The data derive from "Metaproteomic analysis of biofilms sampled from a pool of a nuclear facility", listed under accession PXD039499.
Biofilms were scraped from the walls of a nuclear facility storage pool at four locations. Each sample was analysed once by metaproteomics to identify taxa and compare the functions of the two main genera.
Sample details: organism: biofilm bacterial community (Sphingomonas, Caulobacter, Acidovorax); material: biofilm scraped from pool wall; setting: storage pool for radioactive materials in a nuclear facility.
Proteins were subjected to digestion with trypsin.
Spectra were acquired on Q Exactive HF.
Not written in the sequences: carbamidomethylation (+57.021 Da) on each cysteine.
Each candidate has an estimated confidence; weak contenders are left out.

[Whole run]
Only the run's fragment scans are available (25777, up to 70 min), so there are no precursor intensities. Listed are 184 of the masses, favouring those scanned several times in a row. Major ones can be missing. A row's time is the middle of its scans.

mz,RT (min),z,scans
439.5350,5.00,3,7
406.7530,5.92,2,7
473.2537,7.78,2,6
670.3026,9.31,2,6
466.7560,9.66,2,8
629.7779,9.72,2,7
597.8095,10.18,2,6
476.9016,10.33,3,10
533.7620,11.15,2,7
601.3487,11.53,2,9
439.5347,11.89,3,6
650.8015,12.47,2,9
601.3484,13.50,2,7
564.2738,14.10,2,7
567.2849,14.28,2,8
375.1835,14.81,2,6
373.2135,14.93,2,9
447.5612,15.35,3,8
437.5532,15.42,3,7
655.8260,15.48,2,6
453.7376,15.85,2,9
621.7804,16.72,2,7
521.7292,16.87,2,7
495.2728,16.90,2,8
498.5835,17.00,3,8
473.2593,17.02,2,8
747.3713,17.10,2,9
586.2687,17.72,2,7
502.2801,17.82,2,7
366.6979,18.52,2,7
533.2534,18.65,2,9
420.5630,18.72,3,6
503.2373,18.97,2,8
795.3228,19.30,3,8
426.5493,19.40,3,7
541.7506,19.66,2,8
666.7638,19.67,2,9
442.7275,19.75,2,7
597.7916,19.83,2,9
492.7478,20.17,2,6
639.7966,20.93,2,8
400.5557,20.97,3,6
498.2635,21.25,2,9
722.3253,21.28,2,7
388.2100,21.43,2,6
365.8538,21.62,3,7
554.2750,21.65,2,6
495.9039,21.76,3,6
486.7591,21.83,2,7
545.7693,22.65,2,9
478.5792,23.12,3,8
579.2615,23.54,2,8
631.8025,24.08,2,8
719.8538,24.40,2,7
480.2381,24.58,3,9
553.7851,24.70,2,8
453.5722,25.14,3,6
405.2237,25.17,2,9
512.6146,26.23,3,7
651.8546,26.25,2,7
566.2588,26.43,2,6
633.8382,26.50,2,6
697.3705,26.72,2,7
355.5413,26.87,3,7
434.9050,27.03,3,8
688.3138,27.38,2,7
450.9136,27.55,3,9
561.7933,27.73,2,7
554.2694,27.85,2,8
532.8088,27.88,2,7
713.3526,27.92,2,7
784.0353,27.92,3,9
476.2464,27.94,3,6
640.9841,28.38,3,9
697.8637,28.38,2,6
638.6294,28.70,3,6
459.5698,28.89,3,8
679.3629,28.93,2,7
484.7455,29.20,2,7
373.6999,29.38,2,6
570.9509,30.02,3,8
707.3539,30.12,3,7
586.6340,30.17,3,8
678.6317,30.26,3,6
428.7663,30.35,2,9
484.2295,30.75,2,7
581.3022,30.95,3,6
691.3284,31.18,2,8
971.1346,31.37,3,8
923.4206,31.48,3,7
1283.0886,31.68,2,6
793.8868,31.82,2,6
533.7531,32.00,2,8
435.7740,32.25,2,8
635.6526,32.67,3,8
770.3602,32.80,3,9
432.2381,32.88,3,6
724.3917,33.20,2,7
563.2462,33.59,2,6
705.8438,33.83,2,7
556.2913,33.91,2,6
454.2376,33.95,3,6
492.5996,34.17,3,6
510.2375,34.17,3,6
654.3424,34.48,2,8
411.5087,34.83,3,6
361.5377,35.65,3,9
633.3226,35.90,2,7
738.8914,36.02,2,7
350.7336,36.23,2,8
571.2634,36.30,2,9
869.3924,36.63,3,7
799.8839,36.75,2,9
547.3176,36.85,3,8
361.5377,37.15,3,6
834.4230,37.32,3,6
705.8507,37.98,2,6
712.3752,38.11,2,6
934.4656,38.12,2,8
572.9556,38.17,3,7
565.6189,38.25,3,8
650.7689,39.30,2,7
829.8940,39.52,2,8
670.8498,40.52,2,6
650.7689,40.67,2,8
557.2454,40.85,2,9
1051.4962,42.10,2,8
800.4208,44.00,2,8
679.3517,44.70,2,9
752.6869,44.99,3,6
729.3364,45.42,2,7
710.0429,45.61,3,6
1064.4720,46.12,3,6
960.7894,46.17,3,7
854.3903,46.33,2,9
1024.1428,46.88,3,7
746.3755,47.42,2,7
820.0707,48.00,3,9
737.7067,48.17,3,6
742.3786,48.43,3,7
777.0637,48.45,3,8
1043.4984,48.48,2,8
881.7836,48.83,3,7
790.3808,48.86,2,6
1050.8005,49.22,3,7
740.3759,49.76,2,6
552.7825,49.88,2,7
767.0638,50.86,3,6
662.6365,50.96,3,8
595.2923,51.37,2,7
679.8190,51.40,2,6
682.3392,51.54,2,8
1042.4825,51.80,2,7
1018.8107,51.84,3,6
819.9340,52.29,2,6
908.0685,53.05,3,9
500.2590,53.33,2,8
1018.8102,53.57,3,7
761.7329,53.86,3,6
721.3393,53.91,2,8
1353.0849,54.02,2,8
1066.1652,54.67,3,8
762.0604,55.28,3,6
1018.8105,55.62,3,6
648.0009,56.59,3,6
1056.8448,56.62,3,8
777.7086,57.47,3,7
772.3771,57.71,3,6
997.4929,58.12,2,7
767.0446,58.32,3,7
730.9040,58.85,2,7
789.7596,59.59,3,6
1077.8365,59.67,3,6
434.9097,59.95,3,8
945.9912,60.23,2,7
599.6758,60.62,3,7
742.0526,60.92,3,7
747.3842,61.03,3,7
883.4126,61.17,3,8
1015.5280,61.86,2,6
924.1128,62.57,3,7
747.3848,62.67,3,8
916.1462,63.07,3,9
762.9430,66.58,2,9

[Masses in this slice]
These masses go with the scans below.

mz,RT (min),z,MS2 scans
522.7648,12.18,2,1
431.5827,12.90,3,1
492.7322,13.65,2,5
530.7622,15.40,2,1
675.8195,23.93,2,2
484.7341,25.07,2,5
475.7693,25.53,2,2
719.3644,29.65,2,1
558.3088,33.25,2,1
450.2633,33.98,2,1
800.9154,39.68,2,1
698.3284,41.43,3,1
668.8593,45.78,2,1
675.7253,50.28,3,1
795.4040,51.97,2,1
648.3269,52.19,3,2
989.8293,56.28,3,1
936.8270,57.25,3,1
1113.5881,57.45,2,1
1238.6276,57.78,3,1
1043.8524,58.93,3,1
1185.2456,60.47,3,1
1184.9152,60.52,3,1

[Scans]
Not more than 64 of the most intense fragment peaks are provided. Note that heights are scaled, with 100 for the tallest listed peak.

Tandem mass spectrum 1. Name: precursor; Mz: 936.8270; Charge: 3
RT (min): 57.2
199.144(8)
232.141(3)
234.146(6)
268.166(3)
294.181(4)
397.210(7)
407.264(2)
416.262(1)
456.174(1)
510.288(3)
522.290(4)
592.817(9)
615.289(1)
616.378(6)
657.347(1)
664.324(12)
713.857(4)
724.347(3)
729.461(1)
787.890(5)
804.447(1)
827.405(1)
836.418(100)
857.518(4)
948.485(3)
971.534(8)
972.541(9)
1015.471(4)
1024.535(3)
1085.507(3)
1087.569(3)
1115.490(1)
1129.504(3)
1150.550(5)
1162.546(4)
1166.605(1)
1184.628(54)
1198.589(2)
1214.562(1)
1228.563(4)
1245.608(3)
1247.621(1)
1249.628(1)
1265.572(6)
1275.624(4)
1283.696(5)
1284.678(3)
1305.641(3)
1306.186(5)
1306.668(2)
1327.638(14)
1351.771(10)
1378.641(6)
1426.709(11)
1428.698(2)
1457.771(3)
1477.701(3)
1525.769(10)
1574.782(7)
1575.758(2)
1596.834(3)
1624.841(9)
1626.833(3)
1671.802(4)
Fragment assignments:
232.141 y2
416.262 y4
616.378 y6
729.461 y7
857.518 y8
972.541 y9
1087.569 y10
1184.628 y11
592.817 y11^2+
1283.696 y12
199.144 b2
1085.507 b9
1198.589 b10
1327.638 b11
664.324 b11^2+
1426.709 b12
713.857 b12^2+
1525.769 b13
1624.841 b14
1166.605 y11-H2O
456.174 int. PDDQ
Call: VVIDEEEDRIEVVVPDDQLSLAIGR, probability 0.99

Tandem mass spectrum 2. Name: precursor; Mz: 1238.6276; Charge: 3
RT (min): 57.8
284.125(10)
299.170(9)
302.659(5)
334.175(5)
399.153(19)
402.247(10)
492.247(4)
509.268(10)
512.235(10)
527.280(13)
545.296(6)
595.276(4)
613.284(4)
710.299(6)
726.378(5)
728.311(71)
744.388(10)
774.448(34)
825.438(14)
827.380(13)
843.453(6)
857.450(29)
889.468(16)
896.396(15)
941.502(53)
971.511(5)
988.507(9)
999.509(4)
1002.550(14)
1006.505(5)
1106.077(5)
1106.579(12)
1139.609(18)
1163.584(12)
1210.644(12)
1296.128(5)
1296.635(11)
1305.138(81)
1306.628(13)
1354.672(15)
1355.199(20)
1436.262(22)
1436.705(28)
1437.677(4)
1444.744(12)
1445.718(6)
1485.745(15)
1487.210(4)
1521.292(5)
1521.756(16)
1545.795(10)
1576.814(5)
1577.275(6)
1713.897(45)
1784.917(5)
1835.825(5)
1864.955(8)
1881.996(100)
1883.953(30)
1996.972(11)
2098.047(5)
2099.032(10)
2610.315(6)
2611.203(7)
Fragment assignments:
402.247 y3
774.448 y7
889.468 y8
1002.550 y9
1139.609 y10
1210.644 y11
1444.744 y13
1545.795 y14
1713.897 y16
857.450 y16^2+
1784.917 y17
1881.996 y18
941.502 y18^2+
1996.972 y19
1106.077 y21^2+
1163.584 y22^2+
1305.138 y25^2+
1354.672 y26^2+
1485.745 y28^2+
1521.292 y29^2+
545.296 b6
744.388 b8
843.453 b9
1006.505 b10
2098.047 b21
1864.955 y18-NH3
1296.128 y25-H2O^2+
1296.635 y25-NH3^2+
527.280 b6-H2O
726.378 b8-H2O
825.438 b9-H2O
988.507 b10-H2O
284.125 int. PAD
299.170 int. VQA
334.175 int. AVY
399.153 int. PADD
512.235 int. PADDL
613.284 int. PADDLT
1106.579 y21^2+ 13C
Call: GSITSVQAVYVPADDLTDPAPATSFAHLDATTVLNR, probability 0.99

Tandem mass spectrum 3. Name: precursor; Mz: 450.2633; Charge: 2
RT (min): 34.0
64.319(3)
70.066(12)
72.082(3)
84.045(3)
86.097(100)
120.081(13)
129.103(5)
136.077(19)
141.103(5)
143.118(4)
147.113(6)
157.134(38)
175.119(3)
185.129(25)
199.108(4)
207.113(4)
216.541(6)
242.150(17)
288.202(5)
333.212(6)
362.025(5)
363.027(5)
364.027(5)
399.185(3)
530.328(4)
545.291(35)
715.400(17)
Fragment assignments:
147.113 y1
333.212 y3
545.291 y5
715.400 y7
185.129 b2
242.150 b3
129.103 y1-H2O
157.134 a2
399.185 int. PDSV
70.066 Imm-P
72.082 Imm-V
86.097 Imm-L/I
Call: LAGLPDSVK, probability 0.95

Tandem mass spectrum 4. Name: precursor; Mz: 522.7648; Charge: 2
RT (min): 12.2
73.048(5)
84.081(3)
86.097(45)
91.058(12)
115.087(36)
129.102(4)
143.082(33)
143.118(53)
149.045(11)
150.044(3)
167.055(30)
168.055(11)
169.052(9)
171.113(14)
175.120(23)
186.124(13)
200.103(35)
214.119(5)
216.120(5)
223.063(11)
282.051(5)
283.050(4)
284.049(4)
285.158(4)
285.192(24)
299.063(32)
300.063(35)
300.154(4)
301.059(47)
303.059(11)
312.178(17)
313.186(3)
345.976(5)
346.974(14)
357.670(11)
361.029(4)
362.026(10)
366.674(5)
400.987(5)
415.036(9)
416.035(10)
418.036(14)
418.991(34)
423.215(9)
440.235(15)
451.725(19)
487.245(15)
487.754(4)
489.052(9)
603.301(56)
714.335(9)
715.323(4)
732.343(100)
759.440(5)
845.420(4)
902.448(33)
Fragment assignments:
175.120 y1
312.178 y2
440.235 y3
603.301 y4
732.343 y5
366.674 y5^2+
845.420 y6
423.215 y6^2+
902.448 y7
451.725 y7^2+
487.245 y8^2+
143.082 b2
200.103 b3
313.186 b4
714.335 y5-H2O
715.323 y5-NH3
357.670 y5-H2O^2+
115.087 a2
285.192 a4
143.118 int. GI-CO
171.113 int. GI
300.154 int. GIE
86.097 Imm-L/I
Call: AAGIEYQHR, probability 0.99

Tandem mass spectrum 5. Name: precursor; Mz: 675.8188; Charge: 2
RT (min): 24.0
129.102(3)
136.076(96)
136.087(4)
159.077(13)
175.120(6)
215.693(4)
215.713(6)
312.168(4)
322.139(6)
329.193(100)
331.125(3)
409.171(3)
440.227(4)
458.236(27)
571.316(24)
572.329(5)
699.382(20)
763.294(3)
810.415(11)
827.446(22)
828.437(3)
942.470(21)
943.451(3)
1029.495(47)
Fragment assignments:
175.120 y1
329.193 y3
458.236 y4
571.316 y5
699.382 y6
827.446 y7
942.470 y8
1029.495 y9
159.077 b2
322.139 b3
409.171 b4
312.168 y3-NH3
440.227 y4-H2O
810.415 y7-NH3
763.294 b7-NH3
331.125 int. SDQ
136.076 Imm-Y
Call: TGYSDQQLEPGR, probability 0.99

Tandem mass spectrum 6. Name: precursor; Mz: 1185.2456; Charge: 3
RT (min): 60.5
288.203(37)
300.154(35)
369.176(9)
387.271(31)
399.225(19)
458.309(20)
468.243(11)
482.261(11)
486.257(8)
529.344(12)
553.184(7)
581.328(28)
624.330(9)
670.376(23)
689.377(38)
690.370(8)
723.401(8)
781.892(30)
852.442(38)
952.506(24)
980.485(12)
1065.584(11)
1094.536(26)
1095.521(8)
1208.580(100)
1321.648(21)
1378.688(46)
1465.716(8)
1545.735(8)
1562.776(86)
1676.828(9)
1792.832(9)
Fragment assignments:
288.203 y2
387.271 y3
458.309 y4
529.344 y5
689.377 y6
852.442 y7
980.485 y8
1094.536 y9
1208.580 y10
1321.648 y11
1378.688 y12
1465.716 y13
1562.776 y14
781.892 y14^2+
1676.828 y15
300.154 b3
399.225 b4
486.257 b5
670.376 b7
1545.735 y14-NH3
468.243 b5-H2O
581.328 b6-H2O
723.401 b8-H2O
952.506 b10-H2O
1065.584 b11-H2O
Call: DAIVSLAAQTLINQCYDNPSGINNQYCAAVIR selected as M+1, probability 0.80 or DAIVSLAAQTLINQCYDN(+0.98)PSGINNQYCAAVIR, probability 0.10
The 1 Da shift has two readings: isotope or deamidation.

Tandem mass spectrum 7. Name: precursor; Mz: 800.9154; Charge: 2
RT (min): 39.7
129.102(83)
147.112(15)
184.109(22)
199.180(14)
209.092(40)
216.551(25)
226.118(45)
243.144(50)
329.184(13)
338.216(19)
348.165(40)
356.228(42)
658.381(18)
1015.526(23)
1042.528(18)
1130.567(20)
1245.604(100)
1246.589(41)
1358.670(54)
Fragment assignments: none made
Call: no confident match

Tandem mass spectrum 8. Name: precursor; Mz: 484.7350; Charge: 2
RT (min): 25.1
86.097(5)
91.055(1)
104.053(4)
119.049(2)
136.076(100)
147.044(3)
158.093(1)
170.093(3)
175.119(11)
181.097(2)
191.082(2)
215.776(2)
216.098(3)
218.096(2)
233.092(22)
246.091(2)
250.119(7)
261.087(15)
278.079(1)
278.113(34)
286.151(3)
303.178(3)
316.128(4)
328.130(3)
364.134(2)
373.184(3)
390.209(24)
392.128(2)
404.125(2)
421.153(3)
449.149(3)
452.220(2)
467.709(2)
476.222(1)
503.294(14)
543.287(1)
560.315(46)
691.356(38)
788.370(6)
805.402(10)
Fragment assignments:
175.119 y1
303.178 y2
390.209 y3
503.294 y4
560.315 y5
691.356 y6
805.402 y7
278.113 b2
158.093 y1-NH3
286.151 y2-NH3
373.184 y3-NH3
543.287 y5-NH3
788.370 y7-NH3
261.087 b2-NH3
392.128 b3-NH3
449.149 b4-NH3
250.119 a2
476.222 precursor-NH3^2+
216.098 int. SQ
218.096 int. NM-CO
246.091 int. NM
86.097 Imm-L/I
104.053 Imm-M
136.076 Imm-Y
Call: YNMGLSQR, probability 0.99

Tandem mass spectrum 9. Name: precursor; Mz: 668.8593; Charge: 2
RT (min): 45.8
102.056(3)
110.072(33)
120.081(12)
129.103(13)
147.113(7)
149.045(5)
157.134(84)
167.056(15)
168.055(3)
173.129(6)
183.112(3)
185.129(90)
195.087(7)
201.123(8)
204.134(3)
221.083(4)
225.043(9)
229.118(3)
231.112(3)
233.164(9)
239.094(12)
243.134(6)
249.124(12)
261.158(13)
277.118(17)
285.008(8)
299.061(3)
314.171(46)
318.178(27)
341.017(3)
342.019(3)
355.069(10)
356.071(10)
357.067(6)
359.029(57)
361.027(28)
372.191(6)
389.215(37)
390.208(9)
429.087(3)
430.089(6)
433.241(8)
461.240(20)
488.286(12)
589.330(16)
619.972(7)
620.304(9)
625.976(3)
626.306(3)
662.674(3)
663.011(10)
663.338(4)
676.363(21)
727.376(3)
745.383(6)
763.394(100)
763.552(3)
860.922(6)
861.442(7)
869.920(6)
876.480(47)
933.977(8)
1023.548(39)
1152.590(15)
Fragment assignments:
147.113 y1
204.134 y2
261.158 y3
318.178 y4
389.215 y5
488.286 y6
589.330 y7
676.363 y8
763.394 y9
876.480 y10
1023.548 y11
1152.590 y12
185.129 b2
314.171 b3
461.240 b4
129.103 y1-H2O
372.191 y5-NH3
745.383 y9-H2O
157.134 a2
173.129 int. IS-CO
183.112 int. IS-H2O
201.123 int. IS
243.134 int. LE
249.124 int. EF-CO
277.118 int. EF
102.056 Imm-E
120.081 Imm-F
Call: ALEFISSTVAGGGK, probability 0.99

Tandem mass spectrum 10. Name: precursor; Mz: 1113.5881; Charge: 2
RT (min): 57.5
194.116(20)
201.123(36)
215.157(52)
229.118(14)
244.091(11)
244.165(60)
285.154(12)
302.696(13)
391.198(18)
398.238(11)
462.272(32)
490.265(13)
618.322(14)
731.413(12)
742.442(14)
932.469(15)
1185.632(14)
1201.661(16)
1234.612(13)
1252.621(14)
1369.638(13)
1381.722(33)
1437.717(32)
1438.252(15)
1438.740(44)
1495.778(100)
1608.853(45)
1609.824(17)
Fragment assignments:
244.165 y2
742.442 y8
1185.632 y12
1381.722 y14
1438.740 y15
1495.778 y16
1608.853 y17
391.198 b4
490.265 b5
618.322 b6
731.413 b7
1252.621 b13-H2O
462.272 a5
201.123 int. SL
285.154 int. GVQ
398.238 int. LGVQ
Call: GYLGVQIGGPVNDDVAASLGVPK, probability 0.90

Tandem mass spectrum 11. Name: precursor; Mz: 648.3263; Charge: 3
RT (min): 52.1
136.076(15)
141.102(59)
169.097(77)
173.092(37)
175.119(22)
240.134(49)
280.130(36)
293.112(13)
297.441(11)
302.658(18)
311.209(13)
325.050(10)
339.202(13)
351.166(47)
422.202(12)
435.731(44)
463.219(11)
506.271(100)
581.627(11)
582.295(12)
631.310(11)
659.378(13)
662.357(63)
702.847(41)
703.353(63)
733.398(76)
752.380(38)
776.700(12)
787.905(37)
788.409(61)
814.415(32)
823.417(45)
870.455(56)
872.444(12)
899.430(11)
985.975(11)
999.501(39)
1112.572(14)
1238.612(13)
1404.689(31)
Fragment assignments:
175.119 y1
506.271 y4
662.357 y6
733.398 y7
870.455 y8
435.731 y8^2+
999.501 y9
1112.572 y10
1404.689 y12
702.847 y12^2+
752.380 y13^2+
787.905 y14^2+
823.417 y15^2+
814.415 y15-H2O^2+
280.130 b3-H2O
351.166 b4-H2O
422.202 b5-H2O
173.092 a2
141.102 int. AP-CO
169.097 int. AP
240.134 int. APA
293.112 int. YE
339.202 int. PAAV
463.219 int. AVYE
631.310 int. PAAVYE
136.076 Imm-Y
703.353 y12^2+ 13C
788.409 y14^2+ 13C
Call: EAPAAVYELEHAGVPFSR, probability 0.99

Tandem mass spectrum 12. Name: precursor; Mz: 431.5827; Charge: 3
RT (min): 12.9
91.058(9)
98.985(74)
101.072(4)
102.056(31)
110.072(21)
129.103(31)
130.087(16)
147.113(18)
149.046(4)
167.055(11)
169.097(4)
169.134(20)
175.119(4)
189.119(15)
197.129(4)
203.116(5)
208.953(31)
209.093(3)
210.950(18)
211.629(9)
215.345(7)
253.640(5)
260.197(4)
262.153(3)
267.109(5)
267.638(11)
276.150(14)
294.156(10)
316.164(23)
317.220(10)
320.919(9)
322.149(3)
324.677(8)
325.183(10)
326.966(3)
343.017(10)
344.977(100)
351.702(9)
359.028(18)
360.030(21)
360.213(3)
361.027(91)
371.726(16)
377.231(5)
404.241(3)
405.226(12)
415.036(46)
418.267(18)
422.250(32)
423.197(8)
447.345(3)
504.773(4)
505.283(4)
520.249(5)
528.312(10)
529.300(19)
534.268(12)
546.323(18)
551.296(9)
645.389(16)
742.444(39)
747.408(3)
Fragment assignments:
147.113 y1
260.197 y2
317.220 y3
418.267 y4
546.323 y5
645.389 y6
742.444 y7
371.726 y7^2+
504.773 y9^2+
422.250 b4
211.629 b4^2+
551.296 b5
276.150 b5^2+
324.677 b6^2+
747.408 b7
129.103 y1-H2O
130.087 y1-NH3
528.312 y5-H2O
529.300 y5-NH3
169.097 b2-NH3
404.241 b4-H2O
405.226 b4-NH3
203.116 b4-NH3^2+
534.268 b5-NH3
267.638 b5-NH3^2+
316.164 b6-NH3^2+
294.156 int. GVH
423.197 int. GVHE
101.072 Imm-Q
102.056 Imm-E
110.072 Imm-H
Call: KGVHEPVQTGLK, probability 0.99

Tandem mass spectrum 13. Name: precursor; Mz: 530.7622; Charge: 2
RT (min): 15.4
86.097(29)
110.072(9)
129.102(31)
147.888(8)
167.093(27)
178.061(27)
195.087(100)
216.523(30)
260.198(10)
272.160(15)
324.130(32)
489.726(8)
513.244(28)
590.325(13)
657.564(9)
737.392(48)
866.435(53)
Fragment assignments:
590.325 y6
737.392 y7
866.435 y8
195.087 b2
324.130 b3
167.093 a2
110.072 Imm-H
Call: GHEFGTVTGR, probability 0.90

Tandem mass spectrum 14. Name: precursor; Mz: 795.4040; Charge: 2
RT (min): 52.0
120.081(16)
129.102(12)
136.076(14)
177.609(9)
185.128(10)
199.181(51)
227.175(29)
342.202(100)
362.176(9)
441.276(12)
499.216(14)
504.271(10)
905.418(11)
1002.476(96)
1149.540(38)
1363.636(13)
Fragment assignments:
504.271 y4
905.418 y8
1002.476 y9
1149.540 y10
1363.636 y12
227.175 b2
342.202 b3
441.276 b4
129.102 y1-H2O
199.181 a2
185.128 int. AI
499.216 int. PSENA
120.081 Imm-F
Call: IIDVFPSENAIDEK, probability 0.90

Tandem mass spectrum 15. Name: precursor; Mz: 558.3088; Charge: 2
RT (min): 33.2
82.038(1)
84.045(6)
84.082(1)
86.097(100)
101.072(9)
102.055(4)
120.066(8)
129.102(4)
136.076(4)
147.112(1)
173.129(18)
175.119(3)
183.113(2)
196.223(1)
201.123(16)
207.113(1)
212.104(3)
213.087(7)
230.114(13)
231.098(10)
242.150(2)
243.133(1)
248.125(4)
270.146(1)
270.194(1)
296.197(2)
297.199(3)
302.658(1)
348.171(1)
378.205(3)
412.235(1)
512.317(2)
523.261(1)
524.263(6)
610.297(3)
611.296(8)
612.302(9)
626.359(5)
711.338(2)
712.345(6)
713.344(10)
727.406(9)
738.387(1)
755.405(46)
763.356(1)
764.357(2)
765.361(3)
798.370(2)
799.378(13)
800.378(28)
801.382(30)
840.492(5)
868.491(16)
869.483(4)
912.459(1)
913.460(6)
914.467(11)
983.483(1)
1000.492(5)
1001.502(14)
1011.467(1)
Fragment assignments: none made
Call: unassigned

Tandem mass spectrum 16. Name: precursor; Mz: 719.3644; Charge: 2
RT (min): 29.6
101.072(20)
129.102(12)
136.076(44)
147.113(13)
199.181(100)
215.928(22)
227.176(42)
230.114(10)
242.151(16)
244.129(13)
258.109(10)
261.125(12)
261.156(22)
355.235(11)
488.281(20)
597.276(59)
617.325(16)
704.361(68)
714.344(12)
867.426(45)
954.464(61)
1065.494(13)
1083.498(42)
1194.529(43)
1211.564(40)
Fragment assignments:
147.113 y1
261.156 y2
488.281 y4
617.325 y5
704.361 y6
867.426 y7
954.464 y8
1083.498 y9
1211.564 y10
227.176 b2
355.235 b3
129.102 y1-H2O
244.129 y2-NH3
1065.494 y9-H2O
1194.529 y10-NH3
597.276 y10-H2O^2+
199.181 a2
230.114 int. QE-CO
242.151 int. LQ
258.109 int. QE
101.072 Imm-Q
136.076 Imm-Y
Call: ILQESYSENLNK, probability 0.99

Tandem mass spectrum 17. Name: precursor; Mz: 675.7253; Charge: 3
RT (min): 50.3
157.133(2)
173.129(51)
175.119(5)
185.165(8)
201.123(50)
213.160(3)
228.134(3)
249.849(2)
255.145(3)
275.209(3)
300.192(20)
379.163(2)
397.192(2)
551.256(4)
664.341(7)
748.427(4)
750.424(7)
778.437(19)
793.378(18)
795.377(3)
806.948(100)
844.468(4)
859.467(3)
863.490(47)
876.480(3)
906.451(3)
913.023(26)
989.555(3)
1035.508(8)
Fragment assignments:
175.119 y1
844.468 y7
778.437 y14^2+
806.948 y15^2+
863.490 y16^2+
913.023 y17^2+
201.123 b2
300.192 b3
255.145 y2-NH3
173.129 a2
185.165 int. IV-CO
213.160 int. IV
228.134 int. NL
Call: SIVLGGGNLTLRPVNYVPR, probability 0.90

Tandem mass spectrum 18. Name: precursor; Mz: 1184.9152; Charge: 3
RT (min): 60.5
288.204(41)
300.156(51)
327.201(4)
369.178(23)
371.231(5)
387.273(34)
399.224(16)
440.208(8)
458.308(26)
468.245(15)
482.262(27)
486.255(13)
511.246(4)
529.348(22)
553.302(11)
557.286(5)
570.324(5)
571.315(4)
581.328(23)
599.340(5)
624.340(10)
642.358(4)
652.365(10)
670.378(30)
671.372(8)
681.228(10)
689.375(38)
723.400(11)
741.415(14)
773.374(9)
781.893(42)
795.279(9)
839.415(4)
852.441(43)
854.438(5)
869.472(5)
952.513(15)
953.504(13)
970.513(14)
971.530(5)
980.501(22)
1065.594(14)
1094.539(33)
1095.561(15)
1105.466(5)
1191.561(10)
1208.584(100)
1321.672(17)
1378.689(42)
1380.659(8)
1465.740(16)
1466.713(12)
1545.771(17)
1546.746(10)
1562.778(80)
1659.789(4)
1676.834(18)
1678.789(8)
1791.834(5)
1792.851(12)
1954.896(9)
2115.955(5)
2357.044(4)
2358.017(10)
Fragment assignments:
288.204 y2
387.273 y3
458.308 y4
529.348 y5
689.375 y6
852.441 y7
980.501 y8
1094.539 y9
1208.584 y10
1321.672 y11
1378.689 y12
1562.778 y14
781.893 y14^2+
1676.834 y15
1791.834 y16
1954.896 y17
2357.044 y20
300.156 b3
399.224 b4
486.255 b5
599.340 b6
670.378 b7
741.415 b8
869.472 b9
970.513 b10
1191.561 y10-NH3
773.374 y14-NH3^2+
1659.789 y15-NH3
468.245 b5-H2O
581.328 b6-H2O
652.365 b7-H2O
723.400 b8-H2O
952.513 b10-H2O
953.504 b10-NH3
1065.594 b11-H2O
371.231 a4
Call: DAIVSLAAQTLINQCYDNPSGINNQYCAAVIR, probability 0.99

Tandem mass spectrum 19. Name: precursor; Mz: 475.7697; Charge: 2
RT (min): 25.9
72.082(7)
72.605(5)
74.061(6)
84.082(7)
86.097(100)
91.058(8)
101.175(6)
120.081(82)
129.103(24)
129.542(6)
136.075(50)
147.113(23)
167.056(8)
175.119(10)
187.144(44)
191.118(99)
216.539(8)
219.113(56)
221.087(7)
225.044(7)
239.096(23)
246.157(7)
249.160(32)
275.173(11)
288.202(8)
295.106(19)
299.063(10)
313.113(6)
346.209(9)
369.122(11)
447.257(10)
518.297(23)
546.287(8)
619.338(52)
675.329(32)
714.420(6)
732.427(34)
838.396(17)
Fragment assignments:
147.113 y1
275.173 y2
346.209 y3
447.257 y4
518.297 y5
619.338 y6
732.427 y7
219.113 b2
129.103 y1-H2O
714.420 y7-H2O
191.118 a2
74.061 Imm-T
84.082 Imm-K-NH3
86.097 Imm-L/I
120.081 Imm-F
Call: AFLTATAQK, probability 0.99

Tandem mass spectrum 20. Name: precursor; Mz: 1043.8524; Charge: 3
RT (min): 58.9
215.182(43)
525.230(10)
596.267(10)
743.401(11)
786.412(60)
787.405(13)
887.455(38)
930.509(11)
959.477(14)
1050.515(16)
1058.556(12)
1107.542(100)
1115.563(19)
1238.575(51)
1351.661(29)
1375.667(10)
Fragment assignments:
786.412 y7
887.455 y8
1050.515 y9
1107.542 y10
1238.575 y11
1351.661 y12
959.477 b9
1058.556 b10
1115.563 b11
Call: VPVISFSNDVGVAGNGTYLMGYTPAQSIDR selected as M+1, probability 0.85 or VPVISFSNDVGVAGN(+0.98)GTYLMGYTPAQSIDR, probability 0.05
The 1 Da shift has two readings: isotope or deamidation.

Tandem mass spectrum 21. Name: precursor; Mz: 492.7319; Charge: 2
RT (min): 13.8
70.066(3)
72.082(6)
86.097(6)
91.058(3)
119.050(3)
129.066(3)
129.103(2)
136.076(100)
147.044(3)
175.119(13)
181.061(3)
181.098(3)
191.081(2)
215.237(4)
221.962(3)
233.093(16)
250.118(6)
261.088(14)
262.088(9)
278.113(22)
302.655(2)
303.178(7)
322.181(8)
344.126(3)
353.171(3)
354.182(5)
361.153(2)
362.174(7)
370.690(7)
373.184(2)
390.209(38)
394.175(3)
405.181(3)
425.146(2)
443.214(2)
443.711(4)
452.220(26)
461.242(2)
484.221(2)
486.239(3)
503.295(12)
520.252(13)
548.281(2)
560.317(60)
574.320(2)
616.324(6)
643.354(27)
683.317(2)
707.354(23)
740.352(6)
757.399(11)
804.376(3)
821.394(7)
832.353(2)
Compared with scan 8, the neutral mass is about 15.99 Da heavier. Recurring here: that scan's b2, y1, y2, y3, y4 and y5. Moved by the same mass: scan 8's y6 to 707.354, y7 to 821.394.
Fragment assignments:
175.119 y1
303.178 y2
390.209 y3
503.295 y4
560.317 y5
707.354 y6
354.182 y6^2+
821.394 y7
278.113 b2
425.146 b3
373.184 y3-NH3
643.354 y6-CH4SO
322.181 y6-CH4SO^2+
757.399 y7-CH4SO
804.376 y7-NH3
261.088 b2-NH3
361.153 b3-CH4SO
250.118 a2
484.221 precursor-NH3^2+
262.088 int. NM(+15.99)
405.181 int. M(+15.99)GLS
86.097 Imm-L/I
136.076 Imm-Y
Call: YNM(+15.99)GLSQR, probability 0.99

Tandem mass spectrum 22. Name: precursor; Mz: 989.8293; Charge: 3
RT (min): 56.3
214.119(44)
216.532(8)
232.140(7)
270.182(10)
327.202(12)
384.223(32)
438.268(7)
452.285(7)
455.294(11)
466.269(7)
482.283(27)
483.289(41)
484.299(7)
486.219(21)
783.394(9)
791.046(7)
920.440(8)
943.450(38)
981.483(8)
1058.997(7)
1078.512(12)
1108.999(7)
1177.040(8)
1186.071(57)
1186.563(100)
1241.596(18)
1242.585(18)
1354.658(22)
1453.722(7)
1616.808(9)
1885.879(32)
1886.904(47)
Fragment assignments:
232.140 y2
482.283 y4
783.394 y6
920.440 y7
1078.512 y9
1241.596 y10
1354.658 y11
1453.722 y12
1616.808 y13
1885.879 y16
943.450 y16^2+
1186.071 y21^2+
1242.585 y22^2+
214.119 b2
327.202 b3
384.223 b4
483.289 b5
1177.040 y21-H2O^2+
466.269 b5-NH3
455.294 a5
270.182 int. VIG
486.219 int. PGTTE
1186.563 y21^2+ 13C
Call: NVIGVLPGTTEPGDYVLYSAHWDHLGR selected as M+1, probability 0.99

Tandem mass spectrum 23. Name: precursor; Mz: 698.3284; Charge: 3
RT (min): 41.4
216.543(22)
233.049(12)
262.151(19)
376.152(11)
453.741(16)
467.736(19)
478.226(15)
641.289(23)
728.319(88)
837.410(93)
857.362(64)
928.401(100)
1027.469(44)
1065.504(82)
Fragment assignments:
262.151 y2
478.226 y4
641.289 y5
728.319 y6
857.362 y7
928.401 y8
1027.469 y9
837.410 b7
467.736 b8^2+
1065.504 b9
376.152 int. PDY
Call: YGLKPDYPMVAESYSESR selected as M+1, probability 0.99

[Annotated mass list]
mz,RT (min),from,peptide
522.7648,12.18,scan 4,AAGIEYQHR
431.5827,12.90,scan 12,KGVHEPVQTGLK
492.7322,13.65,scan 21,YNM(+15.99)GLSQR
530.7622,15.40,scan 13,GHEFGTVTGR
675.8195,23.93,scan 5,TGYSDQQLEPGR
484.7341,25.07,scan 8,YNMGLSQR
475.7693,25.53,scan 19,AFLTATAQK
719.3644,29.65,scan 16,ILQESYSENLNK
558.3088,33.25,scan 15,unknown
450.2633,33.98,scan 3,LAGLPDSVK
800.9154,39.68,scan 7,unknown
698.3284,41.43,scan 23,YGLKPDYPMVAESYSESR selected as M+1
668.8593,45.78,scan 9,ALEFISSTVAGGGK
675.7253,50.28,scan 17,SIVLGGGNLTLRPVNYVPR
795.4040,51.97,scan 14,IIDVFPSENAIDEK
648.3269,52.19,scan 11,EAPAAVYELEHAGVPFSR
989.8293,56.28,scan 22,NVIGVLPGTTEPGDYVLYSAHWDHLGR selected as M+1
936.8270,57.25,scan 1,VVIDEEEDRIEVVVPDDQLSLAIGR
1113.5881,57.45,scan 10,GYLGVQIGGPVNDDVAASLGVPK
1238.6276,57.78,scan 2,GSITSVQAVYVPADDLTDPAPATSFAHLDATTVLNR
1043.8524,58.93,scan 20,VPVISFSNDVGVAGNGTYLMGYTPAQSIDR selected as M+1
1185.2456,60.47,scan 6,DAIVSLAAQTLINQCYDNPSGINNQYCAAVIR selected as M+1 (uncertain)
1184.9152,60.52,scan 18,DAIVSLAAQTLINQCYDNPSGINNQYCAAVIR